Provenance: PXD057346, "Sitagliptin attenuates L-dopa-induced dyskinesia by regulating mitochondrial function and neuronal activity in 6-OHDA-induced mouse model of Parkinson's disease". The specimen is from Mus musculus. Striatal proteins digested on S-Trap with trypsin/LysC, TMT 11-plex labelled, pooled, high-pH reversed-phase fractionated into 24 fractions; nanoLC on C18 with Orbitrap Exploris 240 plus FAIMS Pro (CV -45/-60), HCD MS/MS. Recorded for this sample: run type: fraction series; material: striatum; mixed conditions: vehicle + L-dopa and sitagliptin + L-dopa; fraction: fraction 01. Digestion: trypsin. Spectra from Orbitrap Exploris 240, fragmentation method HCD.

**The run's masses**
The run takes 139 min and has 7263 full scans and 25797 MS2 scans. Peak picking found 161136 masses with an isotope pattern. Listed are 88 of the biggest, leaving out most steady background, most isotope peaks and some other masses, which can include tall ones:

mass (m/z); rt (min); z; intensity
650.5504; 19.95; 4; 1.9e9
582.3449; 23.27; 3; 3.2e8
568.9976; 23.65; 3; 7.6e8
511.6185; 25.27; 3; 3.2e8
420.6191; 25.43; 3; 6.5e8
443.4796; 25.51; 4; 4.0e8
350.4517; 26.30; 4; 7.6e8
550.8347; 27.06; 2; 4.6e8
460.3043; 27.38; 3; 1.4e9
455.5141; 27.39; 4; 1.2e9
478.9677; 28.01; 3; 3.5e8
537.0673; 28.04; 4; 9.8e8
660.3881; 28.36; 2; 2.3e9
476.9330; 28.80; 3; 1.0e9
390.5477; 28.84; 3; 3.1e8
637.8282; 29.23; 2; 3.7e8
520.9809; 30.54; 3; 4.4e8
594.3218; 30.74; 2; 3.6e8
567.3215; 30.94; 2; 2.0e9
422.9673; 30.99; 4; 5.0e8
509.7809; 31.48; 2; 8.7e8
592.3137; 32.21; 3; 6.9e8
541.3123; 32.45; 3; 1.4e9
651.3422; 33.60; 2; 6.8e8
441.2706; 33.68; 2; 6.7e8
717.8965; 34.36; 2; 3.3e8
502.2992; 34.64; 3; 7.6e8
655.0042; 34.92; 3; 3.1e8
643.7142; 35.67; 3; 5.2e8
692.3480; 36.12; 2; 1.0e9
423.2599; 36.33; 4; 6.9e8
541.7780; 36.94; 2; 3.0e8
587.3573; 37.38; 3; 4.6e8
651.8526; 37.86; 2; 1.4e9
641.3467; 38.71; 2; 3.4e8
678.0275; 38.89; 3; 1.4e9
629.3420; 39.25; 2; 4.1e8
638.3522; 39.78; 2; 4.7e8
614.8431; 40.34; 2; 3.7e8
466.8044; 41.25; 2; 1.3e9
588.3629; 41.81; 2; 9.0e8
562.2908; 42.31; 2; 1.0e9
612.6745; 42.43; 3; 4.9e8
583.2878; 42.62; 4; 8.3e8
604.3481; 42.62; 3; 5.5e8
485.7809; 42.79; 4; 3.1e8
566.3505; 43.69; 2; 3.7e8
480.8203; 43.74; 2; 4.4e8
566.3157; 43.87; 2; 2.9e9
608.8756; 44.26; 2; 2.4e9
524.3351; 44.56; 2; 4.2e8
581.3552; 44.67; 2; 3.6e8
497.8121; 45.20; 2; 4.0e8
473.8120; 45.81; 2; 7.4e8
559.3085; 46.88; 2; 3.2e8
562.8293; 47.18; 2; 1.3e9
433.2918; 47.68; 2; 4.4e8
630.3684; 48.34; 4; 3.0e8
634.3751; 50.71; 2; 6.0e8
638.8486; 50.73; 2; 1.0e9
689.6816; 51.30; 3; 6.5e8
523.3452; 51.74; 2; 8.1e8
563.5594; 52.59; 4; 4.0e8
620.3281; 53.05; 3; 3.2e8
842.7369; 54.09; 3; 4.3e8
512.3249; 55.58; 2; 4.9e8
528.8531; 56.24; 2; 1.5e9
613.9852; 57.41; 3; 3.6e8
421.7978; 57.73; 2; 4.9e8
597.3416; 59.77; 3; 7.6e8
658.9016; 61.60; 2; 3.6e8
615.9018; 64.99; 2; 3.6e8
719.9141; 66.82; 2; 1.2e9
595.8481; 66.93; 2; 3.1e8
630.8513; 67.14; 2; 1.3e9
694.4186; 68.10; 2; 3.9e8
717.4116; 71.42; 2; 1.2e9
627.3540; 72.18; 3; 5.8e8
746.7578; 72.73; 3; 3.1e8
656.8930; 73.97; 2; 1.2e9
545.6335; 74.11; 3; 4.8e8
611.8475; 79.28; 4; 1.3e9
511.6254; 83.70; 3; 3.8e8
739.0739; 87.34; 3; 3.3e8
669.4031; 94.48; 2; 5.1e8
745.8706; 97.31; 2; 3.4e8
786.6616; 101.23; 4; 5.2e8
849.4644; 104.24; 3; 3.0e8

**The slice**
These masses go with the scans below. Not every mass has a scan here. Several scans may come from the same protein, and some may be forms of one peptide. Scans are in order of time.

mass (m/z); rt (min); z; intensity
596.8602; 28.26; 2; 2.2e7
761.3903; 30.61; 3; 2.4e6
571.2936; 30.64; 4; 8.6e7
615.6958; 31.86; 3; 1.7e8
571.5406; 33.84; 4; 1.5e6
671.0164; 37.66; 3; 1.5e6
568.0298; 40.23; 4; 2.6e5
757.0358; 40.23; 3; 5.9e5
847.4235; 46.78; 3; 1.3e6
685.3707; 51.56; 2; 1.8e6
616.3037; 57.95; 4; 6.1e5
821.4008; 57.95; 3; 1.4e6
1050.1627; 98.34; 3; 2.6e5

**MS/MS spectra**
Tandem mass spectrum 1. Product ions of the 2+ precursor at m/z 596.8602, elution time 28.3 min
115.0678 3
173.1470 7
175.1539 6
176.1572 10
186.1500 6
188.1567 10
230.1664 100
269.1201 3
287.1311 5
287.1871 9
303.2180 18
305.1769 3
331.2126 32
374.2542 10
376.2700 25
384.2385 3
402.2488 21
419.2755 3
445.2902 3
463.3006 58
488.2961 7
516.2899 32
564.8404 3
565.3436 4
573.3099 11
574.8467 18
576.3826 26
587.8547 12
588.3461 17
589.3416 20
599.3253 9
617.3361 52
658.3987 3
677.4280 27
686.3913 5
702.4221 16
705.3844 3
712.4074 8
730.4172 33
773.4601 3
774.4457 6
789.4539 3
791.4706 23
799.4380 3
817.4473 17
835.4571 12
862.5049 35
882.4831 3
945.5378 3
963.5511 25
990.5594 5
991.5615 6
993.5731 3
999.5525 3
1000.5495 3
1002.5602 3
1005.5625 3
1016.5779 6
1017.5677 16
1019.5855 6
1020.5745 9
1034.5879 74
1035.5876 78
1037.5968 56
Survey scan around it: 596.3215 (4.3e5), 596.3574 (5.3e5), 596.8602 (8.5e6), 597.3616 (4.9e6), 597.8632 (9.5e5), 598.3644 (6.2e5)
What it could be:
#1 [TMT6plex]-TANTISK[TMT6plex] - confident, 99%
From: Protein kinase C beta type (Prkcb, P68404)
Annotation:
* 230.1664 = tag ion
* 269.1201 = internal ANT-H2O
* 287.1311 = internal ANT
* 303.2180 = a1
* 331.2126 = b1
* 374.2542 = a2
* 376.2700 = y1
* 384.2385 = b2-H2O
* 402.2488 = b2
* 445.2902 = y2-H2O
* 463.3006 = y2
* 488.2961 = a3
* 516.2899 = b3
* 576.3826 = y3
* 587.8547 = precursor-H2O 2+
* 588.3461 = precursor-NH3 2+
* 589.3416 = a4
* 599.3253 = b4-H2O
* 617.3361 = b4
* 677.4280 = y4
* 702.4221 = a5
* 712.4074 = b5-H2O
* 730.4172 = b5
* 773.4601 = y5-H2O
* 774.4457 = y5-NH3
* 789.4539 = a6
* 791.4706 = y5
* 799.4380 = b6-H2O
* 817.4473 = b6
* 862.5049 = y6

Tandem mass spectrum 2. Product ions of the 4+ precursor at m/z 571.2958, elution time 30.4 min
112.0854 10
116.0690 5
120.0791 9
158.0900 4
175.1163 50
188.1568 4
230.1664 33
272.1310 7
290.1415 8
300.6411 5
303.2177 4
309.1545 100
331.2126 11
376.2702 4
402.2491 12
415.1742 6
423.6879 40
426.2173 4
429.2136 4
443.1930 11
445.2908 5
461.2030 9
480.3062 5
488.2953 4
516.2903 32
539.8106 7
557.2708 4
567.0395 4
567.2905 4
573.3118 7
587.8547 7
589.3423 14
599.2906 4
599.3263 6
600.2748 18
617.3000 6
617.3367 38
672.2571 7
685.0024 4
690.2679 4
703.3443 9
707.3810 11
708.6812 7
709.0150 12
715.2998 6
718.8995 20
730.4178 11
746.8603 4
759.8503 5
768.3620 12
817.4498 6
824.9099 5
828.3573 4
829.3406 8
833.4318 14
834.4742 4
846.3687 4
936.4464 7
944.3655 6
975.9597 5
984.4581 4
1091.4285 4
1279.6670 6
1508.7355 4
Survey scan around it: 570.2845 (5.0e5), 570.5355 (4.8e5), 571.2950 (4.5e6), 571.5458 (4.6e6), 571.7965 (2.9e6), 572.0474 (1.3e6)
Relative to scan 1, the neutral mass is about 1089.45 Da heavier. Recurring here: scan 1's b1, b2, b3, b4, b5 and b6.
What it could be:
#1 [TMT6plex]-TANTISK[TMT6plex]FDNN[Deamidated]GNRDR - confident, 99%
From: Protein kinase C beta type (Prkcb, P68404)
Annotation:
* 112.0854 = imm(R-NH3)
* 120.0791 = imm(F)
* 158.0900 = y1-NH3
* 175.1163 = y1
* 230.1664 = tag ion
* 272.1310 = y2-H2O
* 290.1415 = y2
* 300.6411 = y5-NH3 2+
* 303.2177 = a1
* 309.1545 = y5 2+
* 331.2126 = b1
* 402.2491 = b2
* 415.1742 = y7-NH3 2+
* 423.6879 = y7 2+
* 429.2136 = y3-NH3
* 443.1930 = internal N[Deamidated]GNR
* 445.2908 = internal SK[TMT6plex]
* 488.2953 = a3
* 516.2903 = b3
* 567.0395 = precursor-NH3 4+
* 567.2905 = precursor-NH3 4+ 13C
* 587.8547 = b7 2+
* 589.3423 = a4
* 599.2906 = y5-H2O
* 599.3263 = b4-H2O
* 600.2748 = y5-NH3
* 617.3000 = y5
* 617.3367 = b4
* 707.3810 = internal SK[TMT6plex]FD
* 715.2998 = y6-NH3
* 718.8995 = b9 2+
* 730.4178 = b5
* 768.3620 = y11-NH3 2+
* 817.4498 = b6
* 824.9099 = y12-NH3 2+
* 828.3573 = y7-H2O
* 829.3406 = y7-NH3
* 833.4318 = b11 2+
* 846.3687 = y7
* 944.3655 = y8-NH3
* 1091.4285 = y9-NH3

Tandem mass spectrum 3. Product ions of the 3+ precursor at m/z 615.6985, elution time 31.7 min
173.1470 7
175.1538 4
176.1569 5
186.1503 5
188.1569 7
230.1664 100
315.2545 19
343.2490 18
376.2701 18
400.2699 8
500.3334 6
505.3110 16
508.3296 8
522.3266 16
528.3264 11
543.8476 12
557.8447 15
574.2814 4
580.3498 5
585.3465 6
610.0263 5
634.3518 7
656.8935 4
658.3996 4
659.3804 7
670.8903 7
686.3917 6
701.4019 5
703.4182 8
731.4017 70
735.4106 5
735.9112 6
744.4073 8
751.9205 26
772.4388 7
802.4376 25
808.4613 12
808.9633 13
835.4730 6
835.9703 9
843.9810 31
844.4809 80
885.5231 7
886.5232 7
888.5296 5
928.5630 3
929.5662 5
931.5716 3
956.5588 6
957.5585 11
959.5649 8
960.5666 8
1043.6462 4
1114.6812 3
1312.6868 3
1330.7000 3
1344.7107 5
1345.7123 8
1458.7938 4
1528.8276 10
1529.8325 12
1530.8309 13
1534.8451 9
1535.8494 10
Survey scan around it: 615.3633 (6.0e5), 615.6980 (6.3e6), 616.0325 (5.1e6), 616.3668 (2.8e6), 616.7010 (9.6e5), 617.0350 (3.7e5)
What it could be:
#1 [TMT6plex]-IGQGTK[TMT6plex]APEEK[TMT6plex] - confident, 99%
From: Protein kinase C beta type (Prkcb, P68404)
Annotation:
* 230.1664 = tag ion
* 315.2545 = a1
* 343.2490 = b1
* 376.2701 = y1
* 400.2699 = b2
* 500.3334 = a3
* 505.3110 = y2
* 522.3266 = b6 2+
* 528.3264 = b3
* 557.8447 = b7 2+
* 580.3498 = y6 2+
* 585.3465 = b4
* 610.0263 = precursor-NH3 3+
* 634.3518 = y3
* 658.3996 = a5
* 659.3804 = y8 2+
* 670.8903 = b9 2+
* 686.3917 = b5
* 731.4017 = y4
* 735.4106 = b10 2+
* 735.9112 = b10 2+ 13C
* 751.9205 = y10 2+
* 802.4376 = y5
* 1043.6462 = b6
* 1114.6812 = b7

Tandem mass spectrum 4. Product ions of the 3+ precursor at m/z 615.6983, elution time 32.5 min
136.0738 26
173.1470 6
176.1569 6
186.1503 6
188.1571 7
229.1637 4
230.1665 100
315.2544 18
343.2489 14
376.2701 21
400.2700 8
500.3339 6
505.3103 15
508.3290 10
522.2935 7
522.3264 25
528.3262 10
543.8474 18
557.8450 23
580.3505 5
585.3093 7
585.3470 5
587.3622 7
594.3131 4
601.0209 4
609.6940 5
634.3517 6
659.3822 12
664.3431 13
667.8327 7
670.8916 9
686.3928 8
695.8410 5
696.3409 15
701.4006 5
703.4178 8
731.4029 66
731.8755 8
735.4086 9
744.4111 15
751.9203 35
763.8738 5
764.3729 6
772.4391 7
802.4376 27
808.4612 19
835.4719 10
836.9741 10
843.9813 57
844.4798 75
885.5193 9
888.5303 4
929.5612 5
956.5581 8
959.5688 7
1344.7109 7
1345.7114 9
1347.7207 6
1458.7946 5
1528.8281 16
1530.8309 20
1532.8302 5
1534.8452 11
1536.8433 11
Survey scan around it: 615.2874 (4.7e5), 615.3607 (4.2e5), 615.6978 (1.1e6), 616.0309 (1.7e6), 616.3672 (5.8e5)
The same precursor as scan 3. Recurring here: scan 3's y1, y2, y3, y4, y5, y6 2+, y8 2+ and y10 2+.
What it could be:
#1 [TMT6plex]-IGQGTK[TMT6plex]APEEK[TMT6plex] - confident, 99%
From: Protein kinase C beta type (Prkcb, P68404)
Annotation:
* 230.1665 = tag ion
* 315.2544 = a1
* 343.2489 = b1
* 376.2701 = y1
* 400.2700 = b2
* 500.3339 = a3
* 505.3103 = y2
* 522.3264 = b6 2+
* 528.3262 = b3
* 557.8450 = b7 2+
* 580.3505 = y6 2+
* 585.3470 = b4
* 587.3622 = internal GTK[TMT6plex]A
* 609.6940 = precursor-H2O 3+
* 634.3517 = y3
* 659.3822 = y8 2+
* 670.8916 = b9 2+
* 686.3928 = b5
* 731.4029 = y4
* 735.4086 = b10 2+
* 751.9203 = y10 2+
* 802.4376 = y5

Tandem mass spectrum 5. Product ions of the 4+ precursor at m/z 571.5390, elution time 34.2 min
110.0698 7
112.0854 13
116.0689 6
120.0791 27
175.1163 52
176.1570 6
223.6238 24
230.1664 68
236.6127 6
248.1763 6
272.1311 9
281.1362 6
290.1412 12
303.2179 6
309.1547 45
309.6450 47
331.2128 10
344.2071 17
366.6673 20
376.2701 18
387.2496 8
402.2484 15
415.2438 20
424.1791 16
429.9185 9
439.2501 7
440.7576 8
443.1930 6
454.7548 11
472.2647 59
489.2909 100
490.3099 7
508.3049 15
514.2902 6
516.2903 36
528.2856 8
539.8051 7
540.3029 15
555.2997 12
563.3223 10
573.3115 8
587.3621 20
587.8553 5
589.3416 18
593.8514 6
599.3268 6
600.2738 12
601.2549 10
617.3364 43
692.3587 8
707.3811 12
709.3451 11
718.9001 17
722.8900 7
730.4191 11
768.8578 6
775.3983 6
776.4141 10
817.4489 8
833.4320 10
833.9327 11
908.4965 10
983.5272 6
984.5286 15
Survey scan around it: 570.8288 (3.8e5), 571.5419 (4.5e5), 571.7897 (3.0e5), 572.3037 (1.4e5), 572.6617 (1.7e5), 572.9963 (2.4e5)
Compared with scan 2, the neutral mass is about 0.97 Da heavier. Shared peaks include scan 2's b4, b5, b6, b7 2+, b9 2+, y1, y2 and y5 2+. Shifted by that mass, divided by the ion's charge: that scan's b11 2+ to 833.9327, y7 2+ to 424.1791.
What it could be:
#1 [TMT6plex]-TANTISK[TMT6plex]FDN[Deamidated]N[Deamidated]GNRDR - probable, 85%
#2 [TMT6plex]-TANTISK[TMT6plex]FDNN[Deamidated]GN[Deamidated]RDR - unlikely, 10%
Positional isomers that this scan does not fully resolve.
From: Protein kinase C beta type (Prkcb, P68404)
Annotation, assuming the first:
* 112.0854 = imm(R-NH3)
* 120.0791 = imm(F)
* 175.1163 = y1
* 223.6238 = y3 2+
* 230.1664 = tag ion
* 272.1311 = y2-H2O
* 290.1412 = y2
* 303.2179 = a1
* 309.1547 = y5 2+
* 331.2128 = b1
* 366.6673 = y6 2+
* 402.2484 = b2
* 424.1791 = y7 2+
* 443.1930 = internal N[Deamidated]GNR
* 516.2903 = b3
* 587.8553 = b7 2+
* 589.3416 = a4
* 599.3268 = b4-H2O
* 600.2738 = y5-NH3
* 617.3364 = b4
* 707.3811 = internal SK[TMT6plex]FD
* 718.9001 = b9 2+
* 730.4191 = b5
* 768.8578 = y11-NH3 2+
* 776.4141 = b10 2+
* 817.4489 = b6
* 833.9327 = b11 2+

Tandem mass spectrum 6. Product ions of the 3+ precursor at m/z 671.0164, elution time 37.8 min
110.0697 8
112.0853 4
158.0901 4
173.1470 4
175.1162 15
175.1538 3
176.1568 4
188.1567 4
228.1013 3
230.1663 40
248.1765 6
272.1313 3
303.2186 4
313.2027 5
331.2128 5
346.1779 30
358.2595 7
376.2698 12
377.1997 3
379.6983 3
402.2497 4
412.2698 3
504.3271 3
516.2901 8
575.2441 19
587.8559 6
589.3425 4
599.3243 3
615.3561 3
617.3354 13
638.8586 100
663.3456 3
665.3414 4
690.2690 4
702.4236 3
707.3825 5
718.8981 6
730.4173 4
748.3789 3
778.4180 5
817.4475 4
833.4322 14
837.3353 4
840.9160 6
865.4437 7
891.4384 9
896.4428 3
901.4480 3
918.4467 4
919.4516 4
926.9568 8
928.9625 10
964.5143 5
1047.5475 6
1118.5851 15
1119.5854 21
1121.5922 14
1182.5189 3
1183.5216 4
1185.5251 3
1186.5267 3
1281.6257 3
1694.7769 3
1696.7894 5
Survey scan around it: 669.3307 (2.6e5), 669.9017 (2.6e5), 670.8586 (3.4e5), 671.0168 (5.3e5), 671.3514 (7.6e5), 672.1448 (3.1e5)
Compared with scan 2, the neutral mass is about 271.13 Da lighter. Shared peaks include scan 2's b3, b4, b5, b6, b7 2+, b9 2+, b11 2+ and y1. Shifted by that mass: scan 2's y5 to 346.1779 (y3 here), y7 to 575.2441 (y5 here).
What it could be:
#1 [TMT6plex]-TANTISK[TMT6plex]FDNN[Deamidated]GNR - confident, 98%
From: Protein kinase C beta type (Prkcb, P68404)
Annotation:
* 112.0853 = imm(R-NH3)
* 158.0901 = y1-NH3
* 175.1162 = y1
* 230.1663 = tag ion
* 272.1313 = y2-NH3
* 303.2186 = a1
* 331.2128 = b1
* 346.1779 = y3
* 402.2497 = b2
* 516.2901 = b3
* 575.2441 = y5
* 587.8559 = b7 2+
* 589.3425 = a4
* 599.3243 = b4-H2O
* 617.3354 = b4
* 665.3414 = precursor-NH3 3+
* 690.2690 = y6
* 702.4236 = a5
* 707.3825 = internal SK[TMT6plex]FD
* 718.8981 = b9 2+
* 730.4173 = b5
* 748.3789 = y11 2+
* 817.4475 = b6
* 833.4322 = b11 2+
* 837.3353 = y7
* 840.9160 = y13 2+
* 1281.6257 = y9

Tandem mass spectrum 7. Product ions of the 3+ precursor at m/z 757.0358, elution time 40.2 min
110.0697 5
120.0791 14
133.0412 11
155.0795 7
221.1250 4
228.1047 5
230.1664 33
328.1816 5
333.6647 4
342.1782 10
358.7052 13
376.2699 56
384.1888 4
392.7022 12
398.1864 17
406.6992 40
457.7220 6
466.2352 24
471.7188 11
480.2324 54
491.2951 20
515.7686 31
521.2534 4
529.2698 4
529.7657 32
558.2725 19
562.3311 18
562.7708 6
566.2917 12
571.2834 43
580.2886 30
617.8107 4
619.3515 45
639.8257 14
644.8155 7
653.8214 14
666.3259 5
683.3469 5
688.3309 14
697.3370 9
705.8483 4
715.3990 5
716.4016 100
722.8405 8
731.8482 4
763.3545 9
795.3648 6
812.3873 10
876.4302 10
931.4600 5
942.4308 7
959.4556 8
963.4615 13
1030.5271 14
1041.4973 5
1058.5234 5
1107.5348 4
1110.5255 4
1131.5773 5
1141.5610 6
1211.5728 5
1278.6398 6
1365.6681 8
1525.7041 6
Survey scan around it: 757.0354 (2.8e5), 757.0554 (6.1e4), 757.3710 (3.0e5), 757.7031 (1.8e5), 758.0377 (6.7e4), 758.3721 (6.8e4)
What it could be:
#1 [TMT6plex]-RC[Carbamidomethyl]HEFVTFSC[Carbamidomethyl]PGADK[TMT6plex] - confident, 99%
From: Protein kinase C beta type (Prkcb, P68404) (or a close relative)
Annotation:
* 110.0697 = imm(H)
* 120.0791 = imm(F)
* 133.0412 = imm(C(cam))
* 155.0795 = internal PG
* 230.1664 = tag ion
* 333.6647 = b3-NH3 2+
* 342.1782 = b3 2+
* 358.7052 = y5 2+
* 376.2699 = y1
* 398.1864 = b4-NH3 2+
* 406.6992 = b4 2+
* 471.7188 = b5-NH3 2+
* 480.2324 = b5 2+
* 491.2951 = y2
* 521.2534 = b6-NH3 2+
* 529.2698 = b2-NH3
* 529.7657 = b6 2+
* 562.3311 = y3
* 571.2834 = b7-H2O 2+
* 580.2886 = b7 2+
* 619.3515 = y4
* 644.8155 = b8-H2O 2+
* 653.8214 = b8 2+
* 666.3259 = b3-NH3
* 683.3469 = b3
* 688.3309 = b9-H2O 2+
* 697.3370 = b9 2+
* 716.4016 = y5
* 795.3648 = b4-NH3
* 812.3873 = b4
* 876.4302 = y6
* 931.4600 = a5
* 959.4556 = b5
* 963.4615 = y7
* 1030.5271 = a6
* 1041.4973 = b6-NH3
* 1058.5234 = b6
* 1110.5255 = y8
* 1141.5610 = b7-H2O
* 1211.5728 = y9

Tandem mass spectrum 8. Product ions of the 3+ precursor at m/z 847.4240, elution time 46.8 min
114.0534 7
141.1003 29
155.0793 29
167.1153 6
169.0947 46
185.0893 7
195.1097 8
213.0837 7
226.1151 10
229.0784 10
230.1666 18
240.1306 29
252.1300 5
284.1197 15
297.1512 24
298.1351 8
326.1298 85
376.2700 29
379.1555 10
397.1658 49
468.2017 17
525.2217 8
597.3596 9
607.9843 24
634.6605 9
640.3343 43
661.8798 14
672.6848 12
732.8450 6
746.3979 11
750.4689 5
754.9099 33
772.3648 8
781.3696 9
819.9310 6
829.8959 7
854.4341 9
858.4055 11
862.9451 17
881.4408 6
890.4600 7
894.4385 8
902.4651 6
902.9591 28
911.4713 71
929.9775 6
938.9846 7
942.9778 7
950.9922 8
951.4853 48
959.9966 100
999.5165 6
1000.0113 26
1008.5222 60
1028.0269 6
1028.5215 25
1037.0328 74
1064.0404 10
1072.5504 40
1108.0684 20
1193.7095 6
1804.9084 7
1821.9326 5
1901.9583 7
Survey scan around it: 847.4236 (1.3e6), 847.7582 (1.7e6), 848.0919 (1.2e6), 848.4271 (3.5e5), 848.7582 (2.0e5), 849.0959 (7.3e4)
What it could be:
#1 [Acetyl]-ADPAAGPPPSEGEESTVRFARK[TMT6plex] - confident, 99%
From: Protein kinase C beta type (Prkcb, P68404)
Annotation:
* 114.0534 = b1
* 141.1003 = internal PA-CO
* 155.0793 = internal GP
* 167.1153 = internal PP-CO
* 169.0947 = internal PA
* 185.0893 = internal PS
* 195.1097 = internal PP
* 213.0837 = internal DP
* 226.1151 = internal AGP
* 229.0784 = b2
* 230.1666 = tag ion
* 240.1306 = internal PAA
* 252.1300 = internal GPP
* 284.1197 = internal DPA
* 297.1512 = internal PAAG
* 298.1351 = a3
* 326.1298 = b3
* 376.2700 = y1
* 379.1555 = b4-H2O
* 397.1658 = b4
* 468.2017 = b5
* 525.2217 = b6
* 597.3596 = y8 2+
* 661.8798 = y9 2+
* 746.3979 = y11-NH3 2+
* 750.4689 = y4
* 754.9099 = y11 2+
* 854.4341 = y13-NH3 2+
* 862.9451 = y13 2+
* 902.4651 = y14-H2O 2+
* 902.9591 = y14-NH3 2+
* 911.4713 = y14 2+
* 950.9922 = y15-H2O 2+
* 951.4853 = y15-NH3 2+
* 959.9966 = y15 2+
* 999.5165 = y16-H2O 2+
* 1000.0113 = y16-NH3 2+
* 1008.5222 = y16 2+
* 1028.0269 = y17-H2O 2+
* 1028.5215 = y17-NH3 2+
* 1037.0328 = y17 2+
* 1064.0404 = y18-NH3 2+
* 1072.5504 = y18 2+
* 1108.0684 = y19 2+
* 1193.7095 = y8
* 1804.9084 = y14-NH3
* 1821.9326 = y14
* 1901.9583 = y15-NH3

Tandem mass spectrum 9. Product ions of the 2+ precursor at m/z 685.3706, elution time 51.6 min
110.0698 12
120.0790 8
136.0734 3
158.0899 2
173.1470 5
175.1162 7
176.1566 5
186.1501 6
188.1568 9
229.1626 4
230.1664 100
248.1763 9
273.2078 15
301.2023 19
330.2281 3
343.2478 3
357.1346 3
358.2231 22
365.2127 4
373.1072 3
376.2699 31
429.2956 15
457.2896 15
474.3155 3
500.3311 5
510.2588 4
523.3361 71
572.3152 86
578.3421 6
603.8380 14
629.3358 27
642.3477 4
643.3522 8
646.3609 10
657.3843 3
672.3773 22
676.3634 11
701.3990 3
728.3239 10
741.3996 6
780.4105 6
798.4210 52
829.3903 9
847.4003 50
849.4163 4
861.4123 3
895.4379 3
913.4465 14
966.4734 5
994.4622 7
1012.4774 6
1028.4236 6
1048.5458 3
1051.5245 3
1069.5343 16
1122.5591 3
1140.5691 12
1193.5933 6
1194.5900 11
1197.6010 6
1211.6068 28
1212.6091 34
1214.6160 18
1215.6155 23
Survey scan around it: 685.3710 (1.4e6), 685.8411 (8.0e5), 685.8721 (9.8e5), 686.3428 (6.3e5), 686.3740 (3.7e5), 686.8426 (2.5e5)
What it could be:
#1 [TMT6plex]-AGVDGW[Dioxidation]FK[TMT6plex] - probable, 90%
From: Protein kinase C beta type (Prkcb, P68404)
Annotation:
* 120.0790 = imm(F)
* 230.1664 = tag ion
* 273.2078 = a1
* 301.2023 = b1
* 330.2281 = a2
* 358.2231 = b2
* 376.2699 = y1
* 429.2956 = a3
* 457.2896 = b3
* 523.3361 = y2
* 572.3152 = b4
* 629.3358 = b5
* 676.3634 = precursor-H2O 2+
* 741.3996 = y3
* 780.4105 = y4-H2O
* 798.4210 = y4
* 829.3903 = b6-H2O
* 847.4003 = b6
* 895.4379 = y5-H2O
* 913.4465 = y5
* 966.4734 = a7
* 994.4622 = b7
* 1051.5245 = y7-H2O
* 1069.5343 = y7

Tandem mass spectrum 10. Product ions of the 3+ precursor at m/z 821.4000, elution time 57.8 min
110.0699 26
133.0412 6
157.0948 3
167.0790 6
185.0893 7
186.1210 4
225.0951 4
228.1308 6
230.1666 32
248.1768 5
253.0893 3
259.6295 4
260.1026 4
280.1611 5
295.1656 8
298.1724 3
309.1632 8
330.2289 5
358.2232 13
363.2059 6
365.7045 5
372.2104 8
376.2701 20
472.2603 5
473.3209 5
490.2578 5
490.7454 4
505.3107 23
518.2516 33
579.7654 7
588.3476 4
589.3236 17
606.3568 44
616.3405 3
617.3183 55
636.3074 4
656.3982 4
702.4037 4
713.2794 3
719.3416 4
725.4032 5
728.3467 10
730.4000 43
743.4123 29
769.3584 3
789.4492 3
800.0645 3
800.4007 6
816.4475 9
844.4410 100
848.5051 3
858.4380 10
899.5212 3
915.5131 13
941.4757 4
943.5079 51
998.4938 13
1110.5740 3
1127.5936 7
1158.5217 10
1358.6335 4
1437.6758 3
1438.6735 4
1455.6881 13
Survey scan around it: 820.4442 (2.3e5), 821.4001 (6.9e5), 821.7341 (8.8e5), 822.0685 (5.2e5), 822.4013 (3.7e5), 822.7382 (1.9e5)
What it could be:
#1 [TMT6plex]-QC[Carbamidomethyl]VINVPSLC[Carbamidomethyl]GM[Oxidation]DHTEK[TMT6plex] - confident, 99%
From: a variant or close relative of Protein kinase C beta type (Prkcb, P68404)
Annotation:
* 110.0699 = imm(H)
* 133.0412 = imm(C(cam))
* 157.0948 = internal PS-CO
* 167.0790 = internal PS-H2O
* 185.0893 = internal PS
* 225.0951 = internal DH-CO
* 228.1308 = internal IN
* 230.1666 = tag ion
* 253.0893 = internal DH
* 260.1026 = internal C[Carbamidomethyl]V
* 280.1611 = internal PSL-H2O
* 295.1656 = y3-NH3 2+
* 298.1724 = internal PSL
* 330.2289 = a1
* 358.2232 = b1
* 363.2059 = y4-H2O 2+
* 372.2104 = y4 2+
* 376.2701 = y1
* 490.2578 = a2
* 505.3107 = y2
* 518.2516 = b2
* 588.3476 = y3-H2O
* 589.3236 = a3
* 606.3568 = y3
* 617.3183 = b3
* 702.4037 = a4
* 725.4032 = y4-H2O
* 730.4000 = b4
* 743.4123 = y4
* 800.0645 = precursor-CH4SO 3+
* 800.4007 = precursor-CH4SO 3+ 13C
* 816.4475 = a5
* 844.4410 = b5
* 858.4380 = y5
* 915.5131 = a6
* 941.4757 = y6-CH4SO
* 943.5079 = b6
* 998.4938 = y7-CH4SO
* 1110.5740 = b8-NH3
* 1127.5936 = b8
* 1158.5217 = y8-CH4SO
* 1358.6335 = y10-CH4SO
* 1455.6881 = y11-CH4SO

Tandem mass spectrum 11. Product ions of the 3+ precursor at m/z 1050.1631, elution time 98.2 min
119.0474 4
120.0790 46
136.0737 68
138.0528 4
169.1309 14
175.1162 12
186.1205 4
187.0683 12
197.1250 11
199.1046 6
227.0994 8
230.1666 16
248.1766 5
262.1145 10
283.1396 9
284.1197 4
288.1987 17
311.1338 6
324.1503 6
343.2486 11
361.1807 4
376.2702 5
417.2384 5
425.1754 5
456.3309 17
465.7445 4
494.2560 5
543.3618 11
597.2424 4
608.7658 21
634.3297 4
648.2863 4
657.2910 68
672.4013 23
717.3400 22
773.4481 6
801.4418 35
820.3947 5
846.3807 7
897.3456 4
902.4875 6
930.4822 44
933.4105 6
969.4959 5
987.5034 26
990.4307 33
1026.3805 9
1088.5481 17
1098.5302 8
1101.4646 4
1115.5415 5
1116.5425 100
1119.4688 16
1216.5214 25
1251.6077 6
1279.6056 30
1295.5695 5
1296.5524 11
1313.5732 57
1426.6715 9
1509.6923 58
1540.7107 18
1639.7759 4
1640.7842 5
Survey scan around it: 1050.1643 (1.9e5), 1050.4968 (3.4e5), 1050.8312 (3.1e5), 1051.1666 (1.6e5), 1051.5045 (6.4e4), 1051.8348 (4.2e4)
What it could be:
#1 [TMT6plex]-LLSQ[Deamidated]EEGEYFNVPVPPEGSEGNEELR - confident, 99%
From: Protein kinase C beta type (Prkcb, P68404)
Annotation:
* 120.0790 = imm(F)
* 136.0737 = imm(Y)
* 169.1309 = internal VP-CO
* 175.1162 = y1
* 187.0683 = internal EG
* 197.1250 = internal VP
* 199.1046 = internal PE-CO
* 227.0994 = internal PE
* 230.1666 = tag ion
* 262.1145 = internal FN
* 283.1396 = internal YF-CO
* 284.1197 = internal PEG
* 288.1987 = y2
* 311.1338 = internal YF
* 324.1503 = internal PPE
* 343.2486 = b1
* 361.1807 = internal FNV
* 417.2384 = y3
* 425.1754 = internal YFN
* 456.3309 = b2
* 543.3618 = b3
* 597.2424 = internal PPEGSE
* 608.7658 = y11 2+
* 648.2863 = y12-H2O 2+
* 657.2910 = y12 2+
* 672.4013 = b4
* 717.3400 = y6
* 773.4481 = a5
* 801.4418 = b5
* 846.3807 = y7
* 902.4875 = a6
* 930.4822 = b6
* 933.4105 = y8
* 969.4959 = b7-H2O
* 987.5034 = b7
* 990.4307 = y9
* 1088.5481 = a8
* 1098.5302 = b8-H2O
* 1101.4646 = y10-H2O
* 1116.5425 = b8
* 1119.4688 = y10
* 1216.5214 = y11
* 1251.6077 = a9
* 1279.6056 = b9
* 1295.5695 = y12-H2O
* 1296.5524 = y12-NH3
* 1313.5732 = y12
* 1426.6715 = b10
* 1509.6923 = y14
* 1540.7107 = b11
* 1639.7759 = b12
* 1640.7842 = b12 13C

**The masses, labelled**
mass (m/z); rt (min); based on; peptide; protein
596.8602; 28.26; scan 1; [TMT6plex]-TANTISK[TMT6plex]; Prkcb
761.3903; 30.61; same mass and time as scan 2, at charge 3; [TMT6plex]-TANTISK[TMT6plex]FDNN[Deamidated]GNRDR; Prkcb
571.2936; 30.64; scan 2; [TMT6plex]-TANTISK[TMT6plex]FDNN[Deamidated]GNRDR; Prkcb
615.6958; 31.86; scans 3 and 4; [TMT6plex]-IGQGTK[TMT6plex]APEEK[TMT6plex]; Prkcb
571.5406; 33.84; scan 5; [TMT6plex]-TANTISK[TMT6plex]FDN[Deamidated]N[Deamidated]GNRDR (site uncertain); Prkcb
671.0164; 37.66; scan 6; [TMT6plex]-TANTISK[TMT6plex]FDNN[Deamidated]GNR; Prkcb
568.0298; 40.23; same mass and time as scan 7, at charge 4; [TMT6plex]-RC[Carbamidomethyl]HEFVTFSC[Carbamidomethyl]PGADK[TMT6plex]; Prkcb (or a close relative)
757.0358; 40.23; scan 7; [TMT6plex]-RC[Carbamidomethyl]HEFVTFSC[Carbamidomethyl]PGADK[TMT6plex]; Prkcb (or a close relative)
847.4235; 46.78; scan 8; [Acetyl]-ADPAAGPPPSEGEESTVRFARK[TMT6plex]; Prkcb
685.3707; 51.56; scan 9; [TMT6plex]-AGVDGW[Dioxidation]FK[TMT6plex]; Prkcb
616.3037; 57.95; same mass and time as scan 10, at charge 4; [TMT6plex]-QC[Carbamidomethyl]VINVPSLC[Carbamidomethyl]GM[Oxidation]DHTEK[TMT6plex]; a variant or close relative of Prkcb
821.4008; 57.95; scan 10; [TMT6plex]-QC[Carbamidomethyl]VINVPSLC[Carbamidomethyl]GM[Oxidation]DHTEK[TMT6plex]; a variant or close relative of Prkcb
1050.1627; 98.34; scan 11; [TMT6plex]-LLSQ[Deamidated]EEGEYFNVPVPPEGSEGNEELR; Prkcb

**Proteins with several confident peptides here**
- Scans 1, 2, 3, 4, 5, 6, 7, 8, 9, 10 and 11: 9 peptides of Protein kinase C beta type (Prkcb, P68404) or of its close relatives.